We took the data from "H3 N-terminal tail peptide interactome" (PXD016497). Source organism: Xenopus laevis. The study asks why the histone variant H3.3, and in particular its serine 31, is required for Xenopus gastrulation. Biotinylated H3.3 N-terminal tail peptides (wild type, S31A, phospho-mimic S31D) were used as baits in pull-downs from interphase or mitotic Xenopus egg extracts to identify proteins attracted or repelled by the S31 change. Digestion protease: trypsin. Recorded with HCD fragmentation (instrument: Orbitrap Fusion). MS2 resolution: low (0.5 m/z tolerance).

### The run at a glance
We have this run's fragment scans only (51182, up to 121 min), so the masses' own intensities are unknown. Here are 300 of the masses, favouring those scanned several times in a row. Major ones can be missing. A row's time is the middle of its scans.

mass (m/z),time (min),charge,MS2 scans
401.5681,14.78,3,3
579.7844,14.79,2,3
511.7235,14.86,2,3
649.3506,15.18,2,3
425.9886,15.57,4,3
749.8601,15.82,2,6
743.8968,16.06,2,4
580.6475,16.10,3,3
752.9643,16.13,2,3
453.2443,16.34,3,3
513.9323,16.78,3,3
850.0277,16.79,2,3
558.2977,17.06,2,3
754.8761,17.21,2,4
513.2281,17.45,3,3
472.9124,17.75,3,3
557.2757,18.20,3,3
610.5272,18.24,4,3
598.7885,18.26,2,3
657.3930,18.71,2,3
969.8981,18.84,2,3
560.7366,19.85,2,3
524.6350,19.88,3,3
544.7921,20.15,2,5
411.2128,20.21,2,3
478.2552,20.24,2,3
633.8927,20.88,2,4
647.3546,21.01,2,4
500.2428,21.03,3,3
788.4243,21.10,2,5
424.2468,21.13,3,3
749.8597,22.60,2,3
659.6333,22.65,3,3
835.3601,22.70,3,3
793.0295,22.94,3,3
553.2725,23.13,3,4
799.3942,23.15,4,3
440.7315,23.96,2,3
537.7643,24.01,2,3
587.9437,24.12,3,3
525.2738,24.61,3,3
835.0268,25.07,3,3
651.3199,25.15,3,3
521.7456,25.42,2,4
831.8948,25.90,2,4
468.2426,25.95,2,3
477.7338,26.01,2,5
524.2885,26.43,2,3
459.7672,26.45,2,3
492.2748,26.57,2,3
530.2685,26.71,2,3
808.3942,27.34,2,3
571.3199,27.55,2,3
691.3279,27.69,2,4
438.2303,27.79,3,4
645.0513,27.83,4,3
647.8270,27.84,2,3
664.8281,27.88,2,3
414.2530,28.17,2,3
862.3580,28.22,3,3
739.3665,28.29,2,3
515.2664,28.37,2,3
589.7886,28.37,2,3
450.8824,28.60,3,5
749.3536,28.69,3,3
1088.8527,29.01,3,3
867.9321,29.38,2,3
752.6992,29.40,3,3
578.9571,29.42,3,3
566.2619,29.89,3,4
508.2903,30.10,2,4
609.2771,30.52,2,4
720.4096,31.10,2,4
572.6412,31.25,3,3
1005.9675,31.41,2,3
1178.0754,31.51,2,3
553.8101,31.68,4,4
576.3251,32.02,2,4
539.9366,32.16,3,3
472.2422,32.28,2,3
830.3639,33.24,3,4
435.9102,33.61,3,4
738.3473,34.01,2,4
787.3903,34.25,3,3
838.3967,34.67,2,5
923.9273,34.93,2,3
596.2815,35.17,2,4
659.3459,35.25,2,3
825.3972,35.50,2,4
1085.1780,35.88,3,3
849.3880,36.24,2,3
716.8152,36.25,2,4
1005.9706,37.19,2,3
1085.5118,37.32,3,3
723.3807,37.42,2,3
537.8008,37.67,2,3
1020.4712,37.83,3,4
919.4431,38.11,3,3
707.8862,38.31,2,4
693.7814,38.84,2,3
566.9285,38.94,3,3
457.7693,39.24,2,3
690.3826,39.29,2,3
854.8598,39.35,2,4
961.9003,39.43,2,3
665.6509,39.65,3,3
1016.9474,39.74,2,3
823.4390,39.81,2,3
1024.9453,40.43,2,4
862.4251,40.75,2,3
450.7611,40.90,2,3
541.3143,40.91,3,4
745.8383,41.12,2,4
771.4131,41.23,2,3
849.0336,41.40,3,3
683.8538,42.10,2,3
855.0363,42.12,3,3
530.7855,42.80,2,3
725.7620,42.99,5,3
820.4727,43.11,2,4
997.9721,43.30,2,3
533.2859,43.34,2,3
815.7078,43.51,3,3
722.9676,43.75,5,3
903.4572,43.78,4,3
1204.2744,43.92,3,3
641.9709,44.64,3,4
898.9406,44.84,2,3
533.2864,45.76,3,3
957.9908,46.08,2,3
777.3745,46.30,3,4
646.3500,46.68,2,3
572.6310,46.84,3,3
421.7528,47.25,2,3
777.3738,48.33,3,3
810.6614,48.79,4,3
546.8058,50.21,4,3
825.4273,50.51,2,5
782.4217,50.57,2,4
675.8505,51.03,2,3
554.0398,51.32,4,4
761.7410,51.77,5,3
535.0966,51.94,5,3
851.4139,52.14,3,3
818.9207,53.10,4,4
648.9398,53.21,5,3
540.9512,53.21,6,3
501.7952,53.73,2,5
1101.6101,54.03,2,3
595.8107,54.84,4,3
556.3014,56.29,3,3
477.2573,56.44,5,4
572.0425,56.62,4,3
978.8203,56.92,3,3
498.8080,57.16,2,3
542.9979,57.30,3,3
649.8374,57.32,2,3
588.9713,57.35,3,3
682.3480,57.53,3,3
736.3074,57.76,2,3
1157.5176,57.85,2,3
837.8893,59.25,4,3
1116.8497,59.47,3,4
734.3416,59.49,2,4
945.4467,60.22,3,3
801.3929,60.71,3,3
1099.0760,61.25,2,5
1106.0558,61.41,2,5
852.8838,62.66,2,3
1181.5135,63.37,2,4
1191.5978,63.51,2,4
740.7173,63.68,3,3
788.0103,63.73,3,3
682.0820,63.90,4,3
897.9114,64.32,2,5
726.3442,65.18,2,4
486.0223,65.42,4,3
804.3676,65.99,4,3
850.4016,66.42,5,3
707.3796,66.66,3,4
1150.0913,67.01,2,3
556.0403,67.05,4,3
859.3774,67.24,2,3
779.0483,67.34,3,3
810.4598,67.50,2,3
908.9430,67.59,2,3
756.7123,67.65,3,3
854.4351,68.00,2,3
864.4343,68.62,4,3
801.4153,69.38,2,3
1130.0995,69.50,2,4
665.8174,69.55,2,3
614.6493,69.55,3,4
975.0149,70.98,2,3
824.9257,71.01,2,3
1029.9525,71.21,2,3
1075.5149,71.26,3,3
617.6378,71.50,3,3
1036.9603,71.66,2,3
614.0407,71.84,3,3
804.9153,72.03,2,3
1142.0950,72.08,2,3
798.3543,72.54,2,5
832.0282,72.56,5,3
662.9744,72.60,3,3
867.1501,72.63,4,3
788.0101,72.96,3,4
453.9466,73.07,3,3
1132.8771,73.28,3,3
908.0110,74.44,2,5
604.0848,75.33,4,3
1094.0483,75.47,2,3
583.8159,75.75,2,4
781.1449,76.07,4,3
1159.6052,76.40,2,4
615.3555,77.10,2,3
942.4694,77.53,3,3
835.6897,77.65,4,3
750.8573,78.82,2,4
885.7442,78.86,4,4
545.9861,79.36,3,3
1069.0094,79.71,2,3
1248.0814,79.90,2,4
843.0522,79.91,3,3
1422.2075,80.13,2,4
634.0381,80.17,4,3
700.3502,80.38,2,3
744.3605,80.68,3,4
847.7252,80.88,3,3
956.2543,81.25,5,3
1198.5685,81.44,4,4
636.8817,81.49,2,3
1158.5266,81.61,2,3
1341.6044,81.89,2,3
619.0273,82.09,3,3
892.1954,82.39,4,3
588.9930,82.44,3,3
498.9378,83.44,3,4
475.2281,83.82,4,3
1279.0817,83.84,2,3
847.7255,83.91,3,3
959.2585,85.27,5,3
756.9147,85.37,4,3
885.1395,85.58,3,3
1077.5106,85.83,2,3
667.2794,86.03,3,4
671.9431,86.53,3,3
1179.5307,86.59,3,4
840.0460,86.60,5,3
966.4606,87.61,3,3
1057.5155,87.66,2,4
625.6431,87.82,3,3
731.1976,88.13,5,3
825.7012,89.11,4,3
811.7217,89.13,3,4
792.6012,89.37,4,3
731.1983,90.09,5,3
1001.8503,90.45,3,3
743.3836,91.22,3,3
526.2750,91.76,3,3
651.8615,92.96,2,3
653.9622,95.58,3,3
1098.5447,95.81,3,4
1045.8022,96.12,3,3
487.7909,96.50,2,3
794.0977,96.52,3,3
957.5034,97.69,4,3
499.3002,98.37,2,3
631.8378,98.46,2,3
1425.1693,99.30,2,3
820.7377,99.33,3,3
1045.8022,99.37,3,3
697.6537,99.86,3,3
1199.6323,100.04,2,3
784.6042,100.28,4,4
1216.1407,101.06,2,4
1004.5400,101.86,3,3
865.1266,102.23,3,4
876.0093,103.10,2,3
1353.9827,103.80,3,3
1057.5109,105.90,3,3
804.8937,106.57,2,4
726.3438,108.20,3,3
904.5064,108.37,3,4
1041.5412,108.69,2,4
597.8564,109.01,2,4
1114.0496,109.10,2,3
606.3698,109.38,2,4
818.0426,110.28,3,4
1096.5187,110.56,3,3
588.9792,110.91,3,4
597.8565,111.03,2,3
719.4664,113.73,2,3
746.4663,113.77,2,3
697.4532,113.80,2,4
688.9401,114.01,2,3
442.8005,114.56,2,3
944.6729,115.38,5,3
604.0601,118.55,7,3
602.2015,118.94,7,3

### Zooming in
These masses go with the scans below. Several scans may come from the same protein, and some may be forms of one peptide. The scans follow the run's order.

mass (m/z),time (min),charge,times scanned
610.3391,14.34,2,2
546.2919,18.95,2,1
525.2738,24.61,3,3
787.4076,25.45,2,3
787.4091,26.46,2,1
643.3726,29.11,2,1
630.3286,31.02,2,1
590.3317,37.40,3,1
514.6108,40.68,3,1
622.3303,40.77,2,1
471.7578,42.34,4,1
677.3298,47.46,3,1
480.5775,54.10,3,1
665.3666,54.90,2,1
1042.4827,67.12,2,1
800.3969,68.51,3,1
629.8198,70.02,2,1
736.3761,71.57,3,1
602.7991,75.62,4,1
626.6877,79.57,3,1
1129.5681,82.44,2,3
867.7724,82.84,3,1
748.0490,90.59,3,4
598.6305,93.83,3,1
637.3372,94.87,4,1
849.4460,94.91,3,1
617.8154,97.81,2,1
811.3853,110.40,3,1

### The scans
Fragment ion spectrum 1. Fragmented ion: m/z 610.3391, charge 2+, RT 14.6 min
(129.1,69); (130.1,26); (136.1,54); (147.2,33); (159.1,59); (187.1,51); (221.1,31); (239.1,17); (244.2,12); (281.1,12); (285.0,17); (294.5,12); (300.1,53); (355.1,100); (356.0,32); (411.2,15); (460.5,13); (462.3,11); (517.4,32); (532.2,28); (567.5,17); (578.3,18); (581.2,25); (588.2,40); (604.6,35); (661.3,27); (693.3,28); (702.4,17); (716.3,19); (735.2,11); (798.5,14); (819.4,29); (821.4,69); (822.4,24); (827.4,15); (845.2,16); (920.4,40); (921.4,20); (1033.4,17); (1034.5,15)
Possible peptides:
* SVLVKDTQAMK (confident)
Source protein: Pyruvate carboxylase (LOC108715122, A0A1L8GCZ4)
Peak assignments: 129.1 is y1-H2O | 147.2 is y1 | 159.1 is a2 | 187.1 is b2 | 300.1 is b3 | 411.2 is y7^2 | 517.4 is y9^2 | 578.3 is y5 | 693.3 is y6 | 821.4 is y7 | 822.4 is y7 M+1 | 920.4 is y8 | 921.4 is y8 M+1 | 1033.4 is y9

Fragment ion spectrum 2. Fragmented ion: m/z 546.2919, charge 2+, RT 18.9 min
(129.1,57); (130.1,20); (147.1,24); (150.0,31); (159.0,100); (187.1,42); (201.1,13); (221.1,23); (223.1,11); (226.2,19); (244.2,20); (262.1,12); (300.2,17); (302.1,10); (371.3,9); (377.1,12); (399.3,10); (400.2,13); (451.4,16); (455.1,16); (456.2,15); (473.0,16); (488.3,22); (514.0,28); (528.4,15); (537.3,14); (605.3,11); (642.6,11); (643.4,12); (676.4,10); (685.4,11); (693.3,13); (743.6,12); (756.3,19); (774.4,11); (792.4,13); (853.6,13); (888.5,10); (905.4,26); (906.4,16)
Against scan 1, this peptide measures about 128.09 Da lighter. The peaks in common include scan 1's b2 and b3. Shifted by that mass: scan 1's y7 to 693.3 (y6 here), y8 to 792.4 (y7 here), y9 to 905.4 (y8 here).
Possible peptides:
* SVLVKDTQAM (confident)
Source protein: Pyruvate carboxylase (LOC108715122, A0A1L8GCZ4)
Peak assignments: 150.0 is y1 | 159.0 is a2 | 187.1 is b2 | 221.1 is y2 | 300.2 is b3 | 371.3 is a4 | 399.3 is b4 | 537.3 is precursor-H2O^2 | 693.3 is y6 | 774.4 is y7-H2O | 792.4 is y7 | 888.5 is y8-NH3 | 905.4 is y8 | 906.4 is y8 M+1

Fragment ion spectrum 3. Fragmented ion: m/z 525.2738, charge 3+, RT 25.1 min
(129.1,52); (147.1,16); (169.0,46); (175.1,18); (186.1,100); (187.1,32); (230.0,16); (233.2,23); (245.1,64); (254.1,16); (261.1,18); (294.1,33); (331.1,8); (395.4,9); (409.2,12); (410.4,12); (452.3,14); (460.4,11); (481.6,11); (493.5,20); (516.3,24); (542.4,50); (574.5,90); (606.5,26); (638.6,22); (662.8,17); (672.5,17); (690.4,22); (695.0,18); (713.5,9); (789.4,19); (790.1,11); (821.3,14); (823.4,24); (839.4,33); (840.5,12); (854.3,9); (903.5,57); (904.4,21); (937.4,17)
Possible peptides:
* GQIGAPM[Oxidation]PGKVIDM[Oxidation]K (confident)
Source protein: Pyruvate carboxylase (LOC108715122, A0A1L8GCZ4)
Peak assignments: 129.1 is y1-H2O | 147.1 is y1 | 169.0 is b2-NH3 | 186.1 is b2 | 294.1 is y2 | 409.2 is y3 | 452.3 is y8^2 | 574.5 is y10^2 | 638.6 is y12^2 | 695.0 is y13^2 | 903.5 is y8 | 904.4 is y8 M+1

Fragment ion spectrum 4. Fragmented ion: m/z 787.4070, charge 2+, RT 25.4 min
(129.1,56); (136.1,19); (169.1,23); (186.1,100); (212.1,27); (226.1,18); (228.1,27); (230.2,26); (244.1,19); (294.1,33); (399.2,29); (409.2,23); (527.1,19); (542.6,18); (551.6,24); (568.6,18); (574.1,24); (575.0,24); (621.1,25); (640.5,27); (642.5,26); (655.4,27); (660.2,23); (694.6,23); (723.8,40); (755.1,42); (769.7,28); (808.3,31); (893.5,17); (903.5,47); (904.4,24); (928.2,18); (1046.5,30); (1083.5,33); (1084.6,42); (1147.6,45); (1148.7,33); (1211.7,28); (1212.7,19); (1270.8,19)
The same neutral mass as scan 3, at another charge and at about the same time. The peaks in common include scan 3's b2, y2 and y8.
Possible peptides:
* GQIGAPM[Oxidation]PGKVIDM[Oxidation]K (confident)
Source protein: Pyruvate carboxylase (LOC108715122, A0A1L8GCZ4)
Peak assignments: 129.1 is y1-H2O | 169.1 is b2-NH3 | 186.1 is b2 | 294.1 is y2 | 399.2 is a5 | 409.2 is b5-H2O or y3 | 903.5 is y8 | 904.4 is y8 M+1 | 1147.6 is y10 | 1148.7 is y10 M+1

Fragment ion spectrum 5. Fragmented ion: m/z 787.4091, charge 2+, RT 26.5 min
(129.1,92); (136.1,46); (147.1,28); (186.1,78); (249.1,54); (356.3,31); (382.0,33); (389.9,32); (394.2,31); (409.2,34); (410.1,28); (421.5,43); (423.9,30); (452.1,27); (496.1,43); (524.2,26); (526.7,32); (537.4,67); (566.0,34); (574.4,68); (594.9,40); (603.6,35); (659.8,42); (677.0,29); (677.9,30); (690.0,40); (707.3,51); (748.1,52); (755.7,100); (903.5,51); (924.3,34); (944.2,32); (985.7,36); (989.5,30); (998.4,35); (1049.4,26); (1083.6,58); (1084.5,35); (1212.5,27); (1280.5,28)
Same neutral mass as scan 3, in a different charge state. Shared peaks include scan 3's b2, y1, y3, y8, y8^2 and y10^2.
Possible peptides:
* GQIGAPM[Oxidation]PGKVIDM[Oxidation]K (confident)
Source protein: Pyruvate carboxylase (LOC108715122, A0A1L8GCZ4)
Peak assignments: 129.1 is y1-H2O | 147.1 is y1 | 186.1 is b2 | 356.3 is b4 | 409.2 is y3 | 452.1 is y8^2 | 524.2 is b6 | 574.4 is y10^2 | 903.5 is y8 | 1280.5 is b13

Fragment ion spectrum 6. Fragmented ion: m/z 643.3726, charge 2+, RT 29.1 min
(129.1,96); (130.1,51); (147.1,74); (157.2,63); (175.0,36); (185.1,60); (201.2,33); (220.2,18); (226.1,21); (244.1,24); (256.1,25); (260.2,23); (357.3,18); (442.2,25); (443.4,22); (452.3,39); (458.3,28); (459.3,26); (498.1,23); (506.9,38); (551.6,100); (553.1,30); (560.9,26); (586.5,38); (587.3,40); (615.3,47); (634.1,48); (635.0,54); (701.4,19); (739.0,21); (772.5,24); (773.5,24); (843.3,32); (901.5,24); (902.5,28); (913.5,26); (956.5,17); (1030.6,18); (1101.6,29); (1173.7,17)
Possible peptides:
* LAAEEAKEALLK (confident)
Source protein: MGC114910 protein (MGC114910, Q4V7Z2)
Peak assignments: 129.1 is y1-H2O | 147.1 is y1 | 157.2 is a2 | 185.1 is b2 | 256.1 is b3 | 260.2 is y2 | 357.3 is b7^2 or a4 | 442.2 is y8-H2O^2 | 551.6 is y10^2 | 587.3 is y11^2 | 634.1 is precursor-H2O^2 | 701.4 is y6 | 772.5 is y7 | 901.5 is y8 | 913.5 is b9 | 1030.6 is y9 | 1101.6 is y10

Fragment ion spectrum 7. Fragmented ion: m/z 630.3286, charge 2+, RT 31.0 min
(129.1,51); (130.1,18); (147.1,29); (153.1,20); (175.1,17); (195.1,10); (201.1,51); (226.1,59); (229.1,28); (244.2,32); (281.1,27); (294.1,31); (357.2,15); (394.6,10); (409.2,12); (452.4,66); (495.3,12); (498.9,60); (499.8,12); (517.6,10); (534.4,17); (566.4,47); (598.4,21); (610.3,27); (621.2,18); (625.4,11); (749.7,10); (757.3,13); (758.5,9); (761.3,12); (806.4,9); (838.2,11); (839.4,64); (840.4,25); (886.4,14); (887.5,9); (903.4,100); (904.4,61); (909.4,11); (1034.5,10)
Against scan 3, the neutral mass is about 314.16 Da lighter. Recurring here: that scan's y1, y2, y3, y8 and y8^2.
Possible peptides:
* GAPMPGKVIDM[Oxidation]K (confident)
Source protein: Pyruvate carboxylase (LOC108715122, A0A1L8GCZ4)
Peak assignments: 129.1 is b2 | 147.1 is y1 | 226.1 is b3 | 294.1 is y2 | 357.2 is b4 | 409.2 is y3 | 452.4 is y8^2 | 566.4 is y10^2 | 806.4 is y7 | 886.4 is y8-NH3 | 887.5 is y8-NH3 M+1 | 903.4 is y8 | 904.4 is y8 M+1 | 1034.5 is y9

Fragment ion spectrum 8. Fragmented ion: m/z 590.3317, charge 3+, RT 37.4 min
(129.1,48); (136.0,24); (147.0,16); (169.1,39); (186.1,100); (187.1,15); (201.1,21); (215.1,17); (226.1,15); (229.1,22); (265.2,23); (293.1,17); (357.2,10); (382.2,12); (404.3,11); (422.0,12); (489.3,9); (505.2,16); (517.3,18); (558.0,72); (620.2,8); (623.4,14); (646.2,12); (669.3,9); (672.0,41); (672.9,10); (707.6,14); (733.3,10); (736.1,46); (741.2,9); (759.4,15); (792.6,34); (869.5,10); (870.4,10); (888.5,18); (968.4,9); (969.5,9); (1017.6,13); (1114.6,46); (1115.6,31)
Compared with scan 5, this peptide measures about 195.17 Da heavier. Recurring here: that scan's b2 and y1. Moved by the same mass, divided by the ion's charge: scan 5's y10^2 to 672.0 (y12^2 here).
Possible peptides:
* GQIGAPMPGKVIDMKVK (confident)
Source protein: Pyruvate carboxylase (LOC108715122, A0A1L8GCZ4)
Peak assignments: 129.1 is y1-H2O | 147.0 is y1 | 186.1 is b2 | 229.1 is y2-NH3 | 357.2 is y3-NH3 | 505.2 is y4 | 558.0 is y10^2 | 620.2 is y5 | 623.4 is y11^2 | 672.0 is y12^2 | 707.6 is y13^2 | 733.3 is y6 | 736.1 is y14^2 | 792.6 is y15^2 | 1017.6 is y9 | 1114.6 is y10 | 1115.6 is y10 M+1

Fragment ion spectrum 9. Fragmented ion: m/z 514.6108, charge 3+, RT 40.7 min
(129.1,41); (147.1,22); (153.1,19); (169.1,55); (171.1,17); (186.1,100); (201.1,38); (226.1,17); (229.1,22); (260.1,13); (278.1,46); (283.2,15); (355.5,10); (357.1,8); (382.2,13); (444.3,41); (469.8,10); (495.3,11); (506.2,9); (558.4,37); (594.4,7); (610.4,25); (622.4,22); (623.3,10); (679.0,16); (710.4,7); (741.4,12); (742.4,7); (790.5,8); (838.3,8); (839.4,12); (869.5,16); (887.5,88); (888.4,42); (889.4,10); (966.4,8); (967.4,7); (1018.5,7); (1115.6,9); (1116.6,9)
Relative to scan 3, the neutral mass is about 31.99 Da lighter. Shared peaks include scan 3's b2 and y1. Moved by the same mass, divided by the ion's charge: that scan's y10^2 to 558.4, y12^2 to 622.4, y13^2 to 679.0.
Possible peptides:
* GQIGAPMPGKVIDMK (confident)
Source protein: Pyruvate carboxylase (LOC108715122, A0A1L8GCZ4)
Peak assignments: 129.1 is y1-H2O | 147.1 is y1 | 169.1 is b2-NH3 | 186.1 is b2 | 260.1 is y2-H2O | 278.1 is y2 | 444.3 is y8^2 | 506.2 is y4 | 558.4 is y10^2 | 622.4 is y12^2 | 679.0 is y13^2 | 790.5 is y7 | 869.5 is y8-H2O | 887.5 is y8 | 888.4 is y8 M+1 | 1115.6 is y10

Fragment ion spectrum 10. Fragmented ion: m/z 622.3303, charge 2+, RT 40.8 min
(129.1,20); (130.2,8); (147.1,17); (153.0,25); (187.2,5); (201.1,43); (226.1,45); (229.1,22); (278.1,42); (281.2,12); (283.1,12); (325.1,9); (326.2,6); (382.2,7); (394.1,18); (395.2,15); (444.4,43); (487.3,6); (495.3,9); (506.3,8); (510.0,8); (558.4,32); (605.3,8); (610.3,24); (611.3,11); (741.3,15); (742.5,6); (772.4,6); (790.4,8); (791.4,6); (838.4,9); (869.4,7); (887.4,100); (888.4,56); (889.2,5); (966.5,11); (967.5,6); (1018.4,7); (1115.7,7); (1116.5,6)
Relative to scan 7, this peptide measures about 16.00 Da lighter. The peaks in common include that scan's b2, b3 and y1. Moved by the same mass, divided by the ion's charge: that scan's y2 to 278.1, y7 to 790.4, y8 to 887.4, y8^2 to 444.4, y9 to 1018.4.
Possible peptides:
* GAPMPGKVIDMK (confident)
Source protein: Pyruvate carboxylase (LOC108715122, A0A1L8GCZ4)
Peak assignments: 129.1 is b2 | 147.1 is y1 | 226.1 is b3 | 278.1 is y2 | 444.4 is y8^2 | 506.3 is y4 | 510.0 is y9^2 | 558.4 is y10^2 | 605.3 is y5 | 772.4 is y7-H2O | 790.4 is y7 | 869.4 is y8-H2O | 887.4 is y8 | 888.4 is y8 M+1 | 966.5 is b10 | 967.5 is b10 M+1 | 1018.4 is y9 | 1115.7 is y10 | 1116.5 is y10 M+1

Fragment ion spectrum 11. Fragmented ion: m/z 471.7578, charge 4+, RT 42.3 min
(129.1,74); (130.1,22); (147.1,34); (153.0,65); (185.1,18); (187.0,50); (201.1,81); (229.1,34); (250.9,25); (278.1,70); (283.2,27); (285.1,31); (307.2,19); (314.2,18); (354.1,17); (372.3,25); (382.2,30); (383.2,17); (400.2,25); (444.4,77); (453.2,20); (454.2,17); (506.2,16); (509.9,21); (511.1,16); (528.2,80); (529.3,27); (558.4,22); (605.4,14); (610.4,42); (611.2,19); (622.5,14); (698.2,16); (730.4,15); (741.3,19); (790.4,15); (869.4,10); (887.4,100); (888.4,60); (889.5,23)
Against scan 9, the neutral mass is about 342.19 Da heavier. Recurring here: that scan's y1, y2, y4, y7, y8, y8^2, y10^2 and y12^2. Shifted by that mass: that scan's b2 to 528.2 (b5 here).
Possible peptides:
* DVKGQIGAPMPGKVIDMK (confident)
Source protein: Pyruvate carboxylase (LOC108715122, A0A1L8GCZ4)
Peak assignments: 129.1 is y1-H2O | 147.1 is y1 | 187.0 is a2 | 278.1 is y2 | 382.2 is b4-H2O | 400.2 is b4 | 444.4 is y8^2 | 453.2 is y13^3 | 506.2 is y4 | 509.9 is y9^2 | 528.2 is b5 | 529.3 is b5 M+1 | 558.4 is y10^2 | 605.4 is y5 | 622.5 is y12^2 | 698.2 is b7 | 741.3 is a8 | 790.4 is y7 | 869.4 is b17^2 or y8-H2O | 887.4 is y8 | 888.4 is y8 M+1

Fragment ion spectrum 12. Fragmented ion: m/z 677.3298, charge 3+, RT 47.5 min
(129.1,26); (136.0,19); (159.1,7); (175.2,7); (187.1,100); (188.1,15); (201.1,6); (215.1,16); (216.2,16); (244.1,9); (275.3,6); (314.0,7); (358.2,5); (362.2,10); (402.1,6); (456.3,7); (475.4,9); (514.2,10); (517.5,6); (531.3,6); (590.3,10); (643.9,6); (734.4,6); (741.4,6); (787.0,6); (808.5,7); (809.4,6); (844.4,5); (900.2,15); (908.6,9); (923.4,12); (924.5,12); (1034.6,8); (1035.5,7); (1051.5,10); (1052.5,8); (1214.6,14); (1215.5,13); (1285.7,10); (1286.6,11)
Possible peptides:
* TIEDSQAAYQDAFDISKK (confident)
Source protein: 14-3-3 domain-containing protein (ywhaq.L, A0A974CWM6)
Peak assignments: 129.1 is y1-H2O | 136.0 is imm. Y | 187.1 is a2 | 215.1 is b2 | 275.3 is y2 | 362.2 is y3 | 475.4 is y4 | 517.5 is y9-H2O^2 | 590.3 is y5 | 808.5 is y7 | 844.4 is y15^2 | 908.6 is y16^2 | 923.4 is y8 | 1034.6 is y9-NH3 | 1051.5 is y9 | 1052.5 is y9 M+1 | 1214.6 is y10 | 1215.5 is y10 M+1 | 1285.7 is y11

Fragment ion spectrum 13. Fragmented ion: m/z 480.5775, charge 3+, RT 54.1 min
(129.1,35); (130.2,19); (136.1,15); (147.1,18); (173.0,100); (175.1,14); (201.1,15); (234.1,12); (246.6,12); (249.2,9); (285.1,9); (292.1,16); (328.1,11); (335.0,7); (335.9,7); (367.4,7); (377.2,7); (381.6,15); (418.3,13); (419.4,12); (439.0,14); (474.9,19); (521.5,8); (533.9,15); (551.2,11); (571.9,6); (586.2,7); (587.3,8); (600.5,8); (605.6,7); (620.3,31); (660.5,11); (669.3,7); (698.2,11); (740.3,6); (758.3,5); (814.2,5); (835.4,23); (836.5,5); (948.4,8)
Possible peptides:
* SLSGFLHFDTTSK (confident)
Source protein: MGC83295 protein (nup205.S, Q642R6)
Peak assignments: 129.1 is y1-H2O | 147.1 is y1 | 173.0 is a2 | 201.1 is b2 | 234.1 is y2 | 246.6 is b5^2 | 418.3 is y7^2 or y4-H2O | 551.2 is y5 | 587.3 is b6-H2O | 620.3 is y11^2 | 698.2 is y6 | 835.4 is y7 | 836.5 is y7 M+1 | 948.4 is y8

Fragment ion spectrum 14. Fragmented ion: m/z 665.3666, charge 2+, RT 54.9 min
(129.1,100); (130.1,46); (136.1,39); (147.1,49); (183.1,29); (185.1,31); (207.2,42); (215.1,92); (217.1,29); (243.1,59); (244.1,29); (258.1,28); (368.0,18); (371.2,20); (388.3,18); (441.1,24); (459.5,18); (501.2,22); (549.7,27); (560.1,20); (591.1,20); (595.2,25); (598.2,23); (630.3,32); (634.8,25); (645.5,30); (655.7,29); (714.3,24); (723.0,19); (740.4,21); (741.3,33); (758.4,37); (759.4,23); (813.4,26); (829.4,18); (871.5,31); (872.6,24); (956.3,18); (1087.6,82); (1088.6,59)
Possible peptides:
* LESELQELQLK (confident)
Source protein: a variant or close relative of Epidermal growth factor receptor substrate 15 (XELAEV_18023167mg, A0A974HPG0)
Peak assignments: 129.1 is y1-H2O | 147.1 is y1 | 215.1 is a2 | 243.1 is b2 | 371.2 is y3-NH3 | 388.3 is y3 | 441.1 is b4-H2O | 501.2 is y4 or y8^2 | 630.3 is y5 | 740.4 is y6-H2O | 758.4 is y6 | 759.4 is y6 M+1 | 829.4 is b7 | 871.5 is y7 | 1087.6 is y9 | 1088.6 is y9 M+1

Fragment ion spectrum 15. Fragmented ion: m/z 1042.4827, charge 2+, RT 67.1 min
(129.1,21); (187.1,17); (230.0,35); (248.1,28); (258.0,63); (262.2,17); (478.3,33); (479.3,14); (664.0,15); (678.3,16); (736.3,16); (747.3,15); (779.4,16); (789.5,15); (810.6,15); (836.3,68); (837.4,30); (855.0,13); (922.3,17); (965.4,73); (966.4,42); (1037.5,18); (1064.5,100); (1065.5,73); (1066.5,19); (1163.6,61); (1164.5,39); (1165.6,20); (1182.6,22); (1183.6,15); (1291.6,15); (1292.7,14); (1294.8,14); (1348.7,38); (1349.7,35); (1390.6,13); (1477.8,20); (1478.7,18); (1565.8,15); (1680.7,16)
Possible peptides:
* AWFDSEGQVVEGTSISESR (confident)
Source protein: Replication protein A 70 kDa DNA-binding subunit (rpa1, Q01588)
Peak assignments: 230.0 is a2 | 258.0 is b2 | 262.2 is y2 | 478.3 is y4 | 479.3 is y4 M+1 | 678.3 is y6 | 736.3 is b6 | 779.4 is y7 | 836.3 is y8 | 837.4 is y8 M+1 | 965.4 is y9 | 966.4 is y9 M+1 | 1064.5 is y10 | 1065.5 is y10 M+1 | 1163.6 is y11 | 1164.5 is y11 M+1 | 1291.6 is y12 | 1292.7 is y12 M+1 | 1348.7 is y13 | 1349.7 is y13 M+1 | 1477.8 is y14 | 1478.7 is y14 M+1

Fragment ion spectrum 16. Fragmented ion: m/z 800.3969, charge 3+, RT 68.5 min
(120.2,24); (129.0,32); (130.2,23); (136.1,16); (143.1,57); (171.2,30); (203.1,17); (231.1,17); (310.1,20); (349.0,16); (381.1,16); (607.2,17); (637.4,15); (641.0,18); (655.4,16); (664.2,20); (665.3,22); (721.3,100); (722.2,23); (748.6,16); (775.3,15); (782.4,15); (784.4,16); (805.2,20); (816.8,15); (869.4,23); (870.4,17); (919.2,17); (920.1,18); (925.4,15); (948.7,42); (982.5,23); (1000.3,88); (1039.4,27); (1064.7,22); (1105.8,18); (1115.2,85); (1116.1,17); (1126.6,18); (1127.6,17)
Possible peptides:
* AVTECGTELSSEERNLLSVAYK (confident)
Source protein: 14-3-3 domain-containing protein (ywhaq.L, A0A974CWM6)
Peak assignments: 129.0 is y1-H2O | 136.1 is imm. Y | 143.1 is a2 | 171.2 is b2 | 310.1 is y2 | 381.1 is y3 | 748.6 is y13^2 | 805.2 is y14^2 | 869.4 is y15^2 | 920.1 is y16^2 | 948.7 is y17^2 | 1000.3 is y18^2 | 1064.7 is y19^2 | 1115.2 is y20^2

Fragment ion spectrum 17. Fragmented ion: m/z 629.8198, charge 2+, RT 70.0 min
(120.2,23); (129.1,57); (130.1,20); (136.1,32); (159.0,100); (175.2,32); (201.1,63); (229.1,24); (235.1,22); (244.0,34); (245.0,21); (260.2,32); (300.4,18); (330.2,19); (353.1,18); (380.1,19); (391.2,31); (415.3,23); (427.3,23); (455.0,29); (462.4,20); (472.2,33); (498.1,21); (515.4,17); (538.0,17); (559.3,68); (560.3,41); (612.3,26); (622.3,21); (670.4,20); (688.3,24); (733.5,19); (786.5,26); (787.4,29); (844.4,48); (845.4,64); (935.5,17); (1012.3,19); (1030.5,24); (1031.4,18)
Possible peptides:
* DIWGVEPSDLK (confident)
Source protein: Alpha-1,4 glucan phosphorylase (XELAEV_18041207mg, A0A974H5A8)
Peak assignments: 129.1 is y1-H2O | 159.0 is imm. W | 201.1 is a2 | 229.1 is b2 | 260.2 is y2 | 415.3 is b3 | 462.4 is y4 | 472.2 is b4 | 559.3 is y5 | 670.4 is y6-H2O | 688.3 is y6 | 787.4 is y7 | 844.4 is y8 | 1030.5 is y9 | 1031.4 is y9 M+1

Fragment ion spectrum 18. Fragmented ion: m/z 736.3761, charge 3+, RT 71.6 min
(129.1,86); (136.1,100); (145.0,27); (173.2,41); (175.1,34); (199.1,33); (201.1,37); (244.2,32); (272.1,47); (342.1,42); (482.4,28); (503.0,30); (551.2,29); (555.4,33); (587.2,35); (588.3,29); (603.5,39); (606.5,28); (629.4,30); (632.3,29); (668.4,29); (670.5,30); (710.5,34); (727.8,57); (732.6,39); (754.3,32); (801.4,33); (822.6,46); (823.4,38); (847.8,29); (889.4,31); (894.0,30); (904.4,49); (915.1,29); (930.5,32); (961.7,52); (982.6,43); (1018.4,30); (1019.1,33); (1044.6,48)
Possible peptides:
* ATLDYLEETELKTIGEEPR (confident)
Source protein: Peroxiredoxin-like 2A (prxl2a, Q641F0)
Peak assignments: 136.1 is imm. Y | 145.0 is a2 | 173.2 is b2 | 175.1 is y1 | 272.1 is y2 | 587.2 is y5 | 754.3 is b13^2 | 801.4 is y7 | 822.6 is y14^2 | 904.4 is y15^2 or b16^2 | 961.7 is y16^2 | 1018.4 is y17^2 or b9-H2O

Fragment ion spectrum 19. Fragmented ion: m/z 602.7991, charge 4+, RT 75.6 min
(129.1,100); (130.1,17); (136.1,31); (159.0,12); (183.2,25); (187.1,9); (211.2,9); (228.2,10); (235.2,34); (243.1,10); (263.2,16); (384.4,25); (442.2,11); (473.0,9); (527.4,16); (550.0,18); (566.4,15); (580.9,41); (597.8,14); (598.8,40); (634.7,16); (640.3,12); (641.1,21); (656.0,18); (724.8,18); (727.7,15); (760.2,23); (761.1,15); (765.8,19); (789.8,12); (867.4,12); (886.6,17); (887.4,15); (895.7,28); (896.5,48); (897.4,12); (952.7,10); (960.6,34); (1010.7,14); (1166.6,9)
Possible peptides:
* KVYVKPDMHLEGEDLLLEIE, carrying a calcium ion in place of two protons (+37.947 Da) at an undetermined site (tentative)
Source protein: Pyruvate carboxylase (LOC108715122, A0A1L8GCZ4), if the peptide is right
Peak assignments: 136.1 is imm. Y | 211.2 is b2-NH3 | 228.2 is b2 | 243.1 is y2-H2O | 550.0 is b9^2 | 640.3 is y16^3 | 724.8 is y12^2 | 727.7 is y18^3 | 789.8 is y13^2

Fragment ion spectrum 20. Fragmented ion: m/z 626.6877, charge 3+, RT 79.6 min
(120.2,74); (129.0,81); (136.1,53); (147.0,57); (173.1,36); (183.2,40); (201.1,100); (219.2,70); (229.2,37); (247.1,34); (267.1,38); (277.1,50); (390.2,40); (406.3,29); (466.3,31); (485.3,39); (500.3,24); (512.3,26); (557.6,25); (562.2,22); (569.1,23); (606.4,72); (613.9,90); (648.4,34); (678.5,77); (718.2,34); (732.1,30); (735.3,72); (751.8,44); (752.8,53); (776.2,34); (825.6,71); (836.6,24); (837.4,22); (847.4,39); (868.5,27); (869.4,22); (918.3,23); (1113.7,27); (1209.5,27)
Possible peptides:
* EVFFELNGQLRSVLVK (fairly confident)
Source protein: Pyruvate carboxylase (LOC108715122, A0A1L8GCZ4)
Peak assignments: 120.2 is imm. F | 129.0 is y1-H2O | 147.0 is y1 | 201.1 is a2 | 229.2 is b2 | 500.3 is y9^2 | 557.6 is y10^2 | 613.9 is y11^2 | 678.5 is y12^2 | 825.6 is y14^2 | 918.3 is b8-H2O | 1113.7 is y10

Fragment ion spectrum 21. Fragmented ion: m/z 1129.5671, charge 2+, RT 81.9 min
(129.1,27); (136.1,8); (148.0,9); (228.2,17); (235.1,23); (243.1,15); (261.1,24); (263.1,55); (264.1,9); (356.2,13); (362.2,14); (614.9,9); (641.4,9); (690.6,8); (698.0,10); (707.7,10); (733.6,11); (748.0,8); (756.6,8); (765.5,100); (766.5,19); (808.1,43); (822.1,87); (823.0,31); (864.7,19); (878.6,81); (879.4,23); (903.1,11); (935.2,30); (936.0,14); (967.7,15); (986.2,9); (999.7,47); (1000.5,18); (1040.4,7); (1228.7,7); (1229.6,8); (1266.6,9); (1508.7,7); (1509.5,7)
Possible peptides:
* VYVKPDM[Oxidation]HLEGEDLLLEIE (confident)
Source protein: Pyruvate carboxylase (LOC108715122, A0A1L8GCZ4)
Peak assignments: 136.1 is imm. Y | 148.0 is y1 | 235.1 is a2 | 243.1 is y2-H2O | 261.1 is y2 | 263.1 is b2 | 362.2 is b3 | 614.9 is b10^2 | 707.7 is b12^2 | 765.5 is b13^2 | 822.1 is b14^2 | 878.6 is b15^2 | 935.2 is b16^2 | 986.2 is b8 | 999.7 is b17^2 | 1228.7 is b10

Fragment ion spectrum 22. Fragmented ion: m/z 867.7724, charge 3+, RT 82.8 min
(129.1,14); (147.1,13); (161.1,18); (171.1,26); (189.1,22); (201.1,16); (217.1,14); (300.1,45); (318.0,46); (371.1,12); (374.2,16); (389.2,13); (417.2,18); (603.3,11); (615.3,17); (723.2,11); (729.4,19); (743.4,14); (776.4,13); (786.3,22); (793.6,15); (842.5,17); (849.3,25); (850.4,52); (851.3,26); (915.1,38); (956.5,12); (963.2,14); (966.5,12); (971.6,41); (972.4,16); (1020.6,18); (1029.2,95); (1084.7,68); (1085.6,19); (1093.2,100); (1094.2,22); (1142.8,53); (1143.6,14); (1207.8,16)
Possible peptides:
* TSEVQDLQDEVERETINLQNLK (confident)
Source protein: Epidermal growth factor receptor substrate 15 (XELAEV_18023167mg, A0A974HPG0)
Peak assignments: 129.1 is y1-H2O | 147.1 is y1 | 161.1 is a2 | 171.1 is b2-H2O | 189.1 is b2 | 300.1 is b3-H2O | 318.0 is b3 | 374.2 is y3 | 389.2 is a4 | 417.2 is b4 | 615.3 is y5 | 729.4 is y6 | 793.6 is y13^2 | 842.5 is y7 | 915.1 is y15^2 | 971.6 is y16^2 | 1029.2 is y17^2 | 1093.2 is y18^2 | 1142.8 is y19^2

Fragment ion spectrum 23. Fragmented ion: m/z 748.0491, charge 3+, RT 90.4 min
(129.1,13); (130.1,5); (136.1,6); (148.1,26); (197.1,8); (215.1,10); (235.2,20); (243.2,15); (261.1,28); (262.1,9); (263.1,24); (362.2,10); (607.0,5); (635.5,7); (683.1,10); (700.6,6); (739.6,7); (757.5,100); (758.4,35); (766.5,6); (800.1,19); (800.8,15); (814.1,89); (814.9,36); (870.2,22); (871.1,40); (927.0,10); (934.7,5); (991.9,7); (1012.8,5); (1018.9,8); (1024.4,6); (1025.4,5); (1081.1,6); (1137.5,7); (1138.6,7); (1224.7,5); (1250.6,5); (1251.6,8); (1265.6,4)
Compared with scan 21, this peptide measures about 15.99 Da lighter. Recurring here: scan 21's b2, b3, y1 and y2. Moved by the same mass, divided by the ion's charge: that scan's b10^2 to 607.0, b13^2 to 757.5, b14^2 to 814.1, b15^2 to 870.2, b16^2 to 927.0.
Possible peptides:
* VYVKPDMHLEGEDLLLEIE (confident)
Source protein: Pyruvate carboxylase (LOC108715122, A0A1L8GCZ4)
Peak assignments: 136.1 is imm. Y | 148.1 is y1 | 235.2 is a2 | 243.2 is y2-H2O | 261.1 is y2 | 263.1 is b2 | 362.2 is b3 | 607.0 is b10^2 | 635.5 is b11^2 | 757.5 is b13^2 | 814.1 is b14^2 | 870.2 is b15^2 | 927.0 is b16^2 | 991.9 is b17^2 | 1251.6 is b11-H2O

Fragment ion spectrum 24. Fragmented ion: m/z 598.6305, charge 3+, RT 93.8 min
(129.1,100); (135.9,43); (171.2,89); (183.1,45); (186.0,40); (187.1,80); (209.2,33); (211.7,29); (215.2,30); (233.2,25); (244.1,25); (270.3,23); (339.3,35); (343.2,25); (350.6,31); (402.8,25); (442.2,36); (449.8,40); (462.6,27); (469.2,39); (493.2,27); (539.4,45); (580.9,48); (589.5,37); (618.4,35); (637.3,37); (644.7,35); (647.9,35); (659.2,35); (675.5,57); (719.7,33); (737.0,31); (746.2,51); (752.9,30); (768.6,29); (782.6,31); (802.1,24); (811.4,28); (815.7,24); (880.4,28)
Possible peptides: none found

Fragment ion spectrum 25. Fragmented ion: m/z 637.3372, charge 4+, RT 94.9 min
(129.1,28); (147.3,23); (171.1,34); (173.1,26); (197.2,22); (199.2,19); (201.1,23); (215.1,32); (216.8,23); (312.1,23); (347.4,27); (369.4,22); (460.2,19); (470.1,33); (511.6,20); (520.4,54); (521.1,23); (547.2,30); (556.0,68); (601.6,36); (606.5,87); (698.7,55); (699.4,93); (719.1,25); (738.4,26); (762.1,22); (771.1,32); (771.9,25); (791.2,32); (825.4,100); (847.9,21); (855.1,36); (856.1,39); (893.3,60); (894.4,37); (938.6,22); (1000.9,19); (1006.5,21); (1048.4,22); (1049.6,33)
Possible peptides:
* NQEHLAAELSELTATISHLEIAR (confident)
Source protein: a variant or close relative of MGC114910 protein (MGC114910, Q4V7Z2)
Peak assignments: 215.1 is a2 | 312.1 is b5^2 | 347.4 is b6^2 | 520.4 is y9^2 | 547.2 is b10^2 | 556.0 is y10^2 | 601.6 is y5 | 606.5 is y11^2 | 719.1 is b13^2 | 738.4 is y6 | 771.1 is y14^2 | 825.4 is y7 | 893.3 is b8 | 894.4 is b8 M+1 | 938.6 is y8 | 1006.5 is b9

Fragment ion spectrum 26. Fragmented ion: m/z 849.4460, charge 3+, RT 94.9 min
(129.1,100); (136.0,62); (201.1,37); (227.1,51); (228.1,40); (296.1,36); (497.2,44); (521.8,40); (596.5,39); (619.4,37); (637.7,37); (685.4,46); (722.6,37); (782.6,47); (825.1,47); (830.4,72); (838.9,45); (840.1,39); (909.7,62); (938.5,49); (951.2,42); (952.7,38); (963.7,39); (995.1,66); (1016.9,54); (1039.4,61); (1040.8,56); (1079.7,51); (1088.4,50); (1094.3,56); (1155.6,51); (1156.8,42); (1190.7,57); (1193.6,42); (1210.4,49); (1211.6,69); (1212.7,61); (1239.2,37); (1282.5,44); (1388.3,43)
Possible peptides:
* NQEHLAAELSELTATISHLEIAR (fairly confident)
Source protein: a variant or close relative of MGC114910 protein (MGC114910, Q4V7Z2)
Peak assignments: 938.5 is y8 | 1039.4 is y9 | 1088.4 is y20^2 | 1094.3 is b20^2 | 1211.6 is y11 | 1212.7 is y11 M+1

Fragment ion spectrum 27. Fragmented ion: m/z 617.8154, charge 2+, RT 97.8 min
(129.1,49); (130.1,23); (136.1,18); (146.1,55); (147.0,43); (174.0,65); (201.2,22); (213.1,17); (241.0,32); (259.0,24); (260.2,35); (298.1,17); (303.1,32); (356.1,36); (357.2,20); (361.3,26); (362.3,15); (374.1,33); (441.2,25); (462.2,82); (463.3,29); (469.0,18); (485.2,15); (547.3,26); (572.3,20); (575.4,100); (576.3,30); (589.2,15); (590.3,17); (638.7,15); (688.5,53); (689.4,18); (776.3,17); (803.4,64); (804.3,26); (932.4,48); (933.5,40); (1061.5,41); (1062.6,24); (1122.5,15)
Possible peptides:
* [Acetyl]-MEEDILTTLK (confident)
Source protein: small monomeric GTPase (RAB18, Q7ZY33)
Peak assignments: 129.1 is y1-H2O | 146.1 is a1 | 174.0 is b1 | 260.2 is y2 | 303.1 is b2 | 361.3 is y3 | 462.2 is y4 | 463.3 is y4 M+1 | 547.3 is b4 | 575.4 is y5 | 576.3 is y5 M+1 | 688.5 is y6 | 689.4 is y6 M+1 | 803.4 is y7 | 804.3 is y7 M+1 | 932.4 is y8 | 1061.5 is y9 | 1062.6 is y9 M+1

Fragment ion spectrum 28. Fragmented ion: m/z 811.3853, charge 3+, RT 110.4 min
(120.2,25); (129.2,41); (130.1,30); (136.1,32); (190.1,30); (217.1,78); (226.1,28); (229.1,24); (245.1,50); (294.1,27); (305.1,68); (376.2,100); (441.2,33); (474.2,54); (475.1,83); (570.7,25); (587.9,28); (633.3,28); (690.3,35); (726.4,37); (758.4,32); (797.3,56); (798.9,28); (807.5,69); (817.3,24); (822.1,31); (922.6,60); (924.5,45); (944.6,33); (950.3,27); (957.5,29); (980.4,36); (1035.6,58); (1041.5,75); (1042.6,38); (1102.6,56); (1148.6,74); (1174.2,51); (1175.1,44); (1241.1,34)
Possible peptides:
* IDPFGGDPFKDSDPFAADVFFK (fairly confident)
Source protein: Epidermal growth factor receptor substrate 15 (XELAEV_18023167mg, A0A974HPG0)
Peak assignments: 120.2 is imm. F | 129.2 is y1-H2O | 229.1 is b2 | 294.1 is y2 | 441.2 is y3 | 726.4 is y6 | 797.3 is y7 | 817.3 is y14^2 | 944.6 is y8 | 980.4 is y18^2 | 1041.5 is y9 | 1042.6 is y9 M+1 | 1102.6 is y20^2

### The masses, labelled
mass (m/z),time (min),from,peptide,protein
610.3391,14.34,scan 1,SVLVKDTQAMK,Pyruvate carboxylase (A0A1L8GCZ4)
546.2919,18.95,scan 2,SVLVKDTQAM,Pyruvate carboxylase (A0A1L8GCZ4)
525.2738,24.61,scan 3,GQIGAPM[Oxidation]PGKVIDM[Oxidation]K,Pyruvate carboxylase (A0A1L8GCZ4)
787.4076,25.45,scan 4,GQIGAPM[Oxidation]PGKVIDM[Oxidation]K,Pyruvate carboxylase (A0A1L8GCZ4)
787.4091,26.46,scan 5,GQIGAPM[Oxidation]PGKVIDM[Oxidation]K,Pyruvate carboxylase (A0A1L8GCZ4)
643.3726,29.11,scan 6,LAAEEAKEALLK,MGC114910 protein (Q4V7Z2)
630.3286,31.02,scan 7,GAPMPGKVIDM[Oxidation]K,Pyruvate carboxylase (A0A1L8GCZ4)
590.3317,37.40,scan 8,GQIGAPMPGKVIDMKVK,Pyruvate carboxylase (A0A1L8GCZ4)
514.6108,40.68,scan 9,GQIGAPMPGKVIDMK,Pyruvate carboxylase (A0A1L8GCZ4)
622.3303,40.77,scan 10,GAPMPGKVIDMK,Pyruvate carboxylase (A0A1L8GCZ4)
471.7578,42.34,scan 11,DVKGQIGAPMPGKVIDMK,Pyruvate carboxylase (A0A1L8GCZ4)
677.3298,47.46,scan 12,TIEDSQAAYQDAFDISKK,ywhaq.L
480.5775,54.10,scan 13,SLSGFLHFDTTSK,nup205.S
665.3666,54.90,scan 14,LESELQELQLK,a variant or close relative of Epidermal growth factor receptor substrate 15 (A0A974HPG0)
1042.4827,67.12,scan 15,AWFDSEGQVVEGTSISESR,rpa1
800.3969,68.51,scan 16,AVTECGTELSSEERNLLSVAYK,ywhaq.L
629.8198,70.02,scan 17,DIWGVEPSDLK,"Alpha-1,4 glucan phosphorylase (A0A974H5A8)"
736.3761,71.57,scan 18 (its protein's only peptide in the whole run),ATLDYLEETELKTIGEEPR,prxl2a (rests on one peptide)
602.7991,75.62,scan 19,"KVYVKPDMHLEGEDLLLEIE and a calcium ion in place of two protons (+37.947 Da), position not fixed by the fragments (only a guess)","Pyruvate carboxylase (A0A1L8GCZ4), if the peptide is right"
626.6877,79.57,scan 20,EVFFELNGQLRSVLVK,Pyruvate carboxylase (A0A1L8GCZ4)
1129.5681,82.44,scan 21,VYVKPDM[Oxidation]HLEGEDLLLEIE,Pyruvate carboxylase (A0A1L8GCZ4)
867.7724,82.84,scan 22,TSEVQDLQDEVERETINLQNLK,Epidermal growth factor receptor substrate 15 (A0A974HPG0)
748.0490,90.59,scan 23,VYVKPDMHLEGEDLLLEIE,Pyruvate carboxylase (A0A1L8GCZ4)
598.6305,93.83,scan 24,unknown,-
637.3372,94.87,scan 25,NQEHLAAELSELTATISHLEIAR,a variant or close relative of MGC114910 protein (Q4V7Z2)
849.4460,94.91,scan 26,NQEHLAAELSELTATISHLEIAR,a variant or close relative of MGC114910 protein (Q4V7Z2)
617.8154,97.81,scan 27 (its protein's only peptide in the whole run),[Acetyl]-MEEDILTTLK,RAB18 (rests on one peptide)
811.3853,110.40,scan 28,IDPFGGDPFKDSDPFAADVFFK,Epidermal growth factor receptor substrate 15 (A0A974HPG0)

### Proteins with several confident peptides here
- Scans 1, 2, 3, 4, 5, 7, 8, 9, 10, 11, 20, 21 and 23: 8 peptides of Pyruvate carboxylase (LOC108715122, A0A1L8GCZ4). These scans cover residues 1074-1095, 1106-1125 and 1159-1177 of its 1177 residues. Scan 19 may belong here too.
- Scans 6, 25 and 26: 2 peptides of MGC114910 protein (MGC114910, Q4V7Z2) or of its close relatives.
- Scans 12 and 16: 2 peptides of 14-3-3 domain-containing protein (ywhaq.L, A0A974CWM6). These scans cover residues 28-49 and 141-158 of its 246 residues.
- Scans 14, 22 and 28: 3 peptides of Epidermal growth factor receptor substrate 15 (XELAEV_18023167mg, A0A974HPG0) or of its close relatives.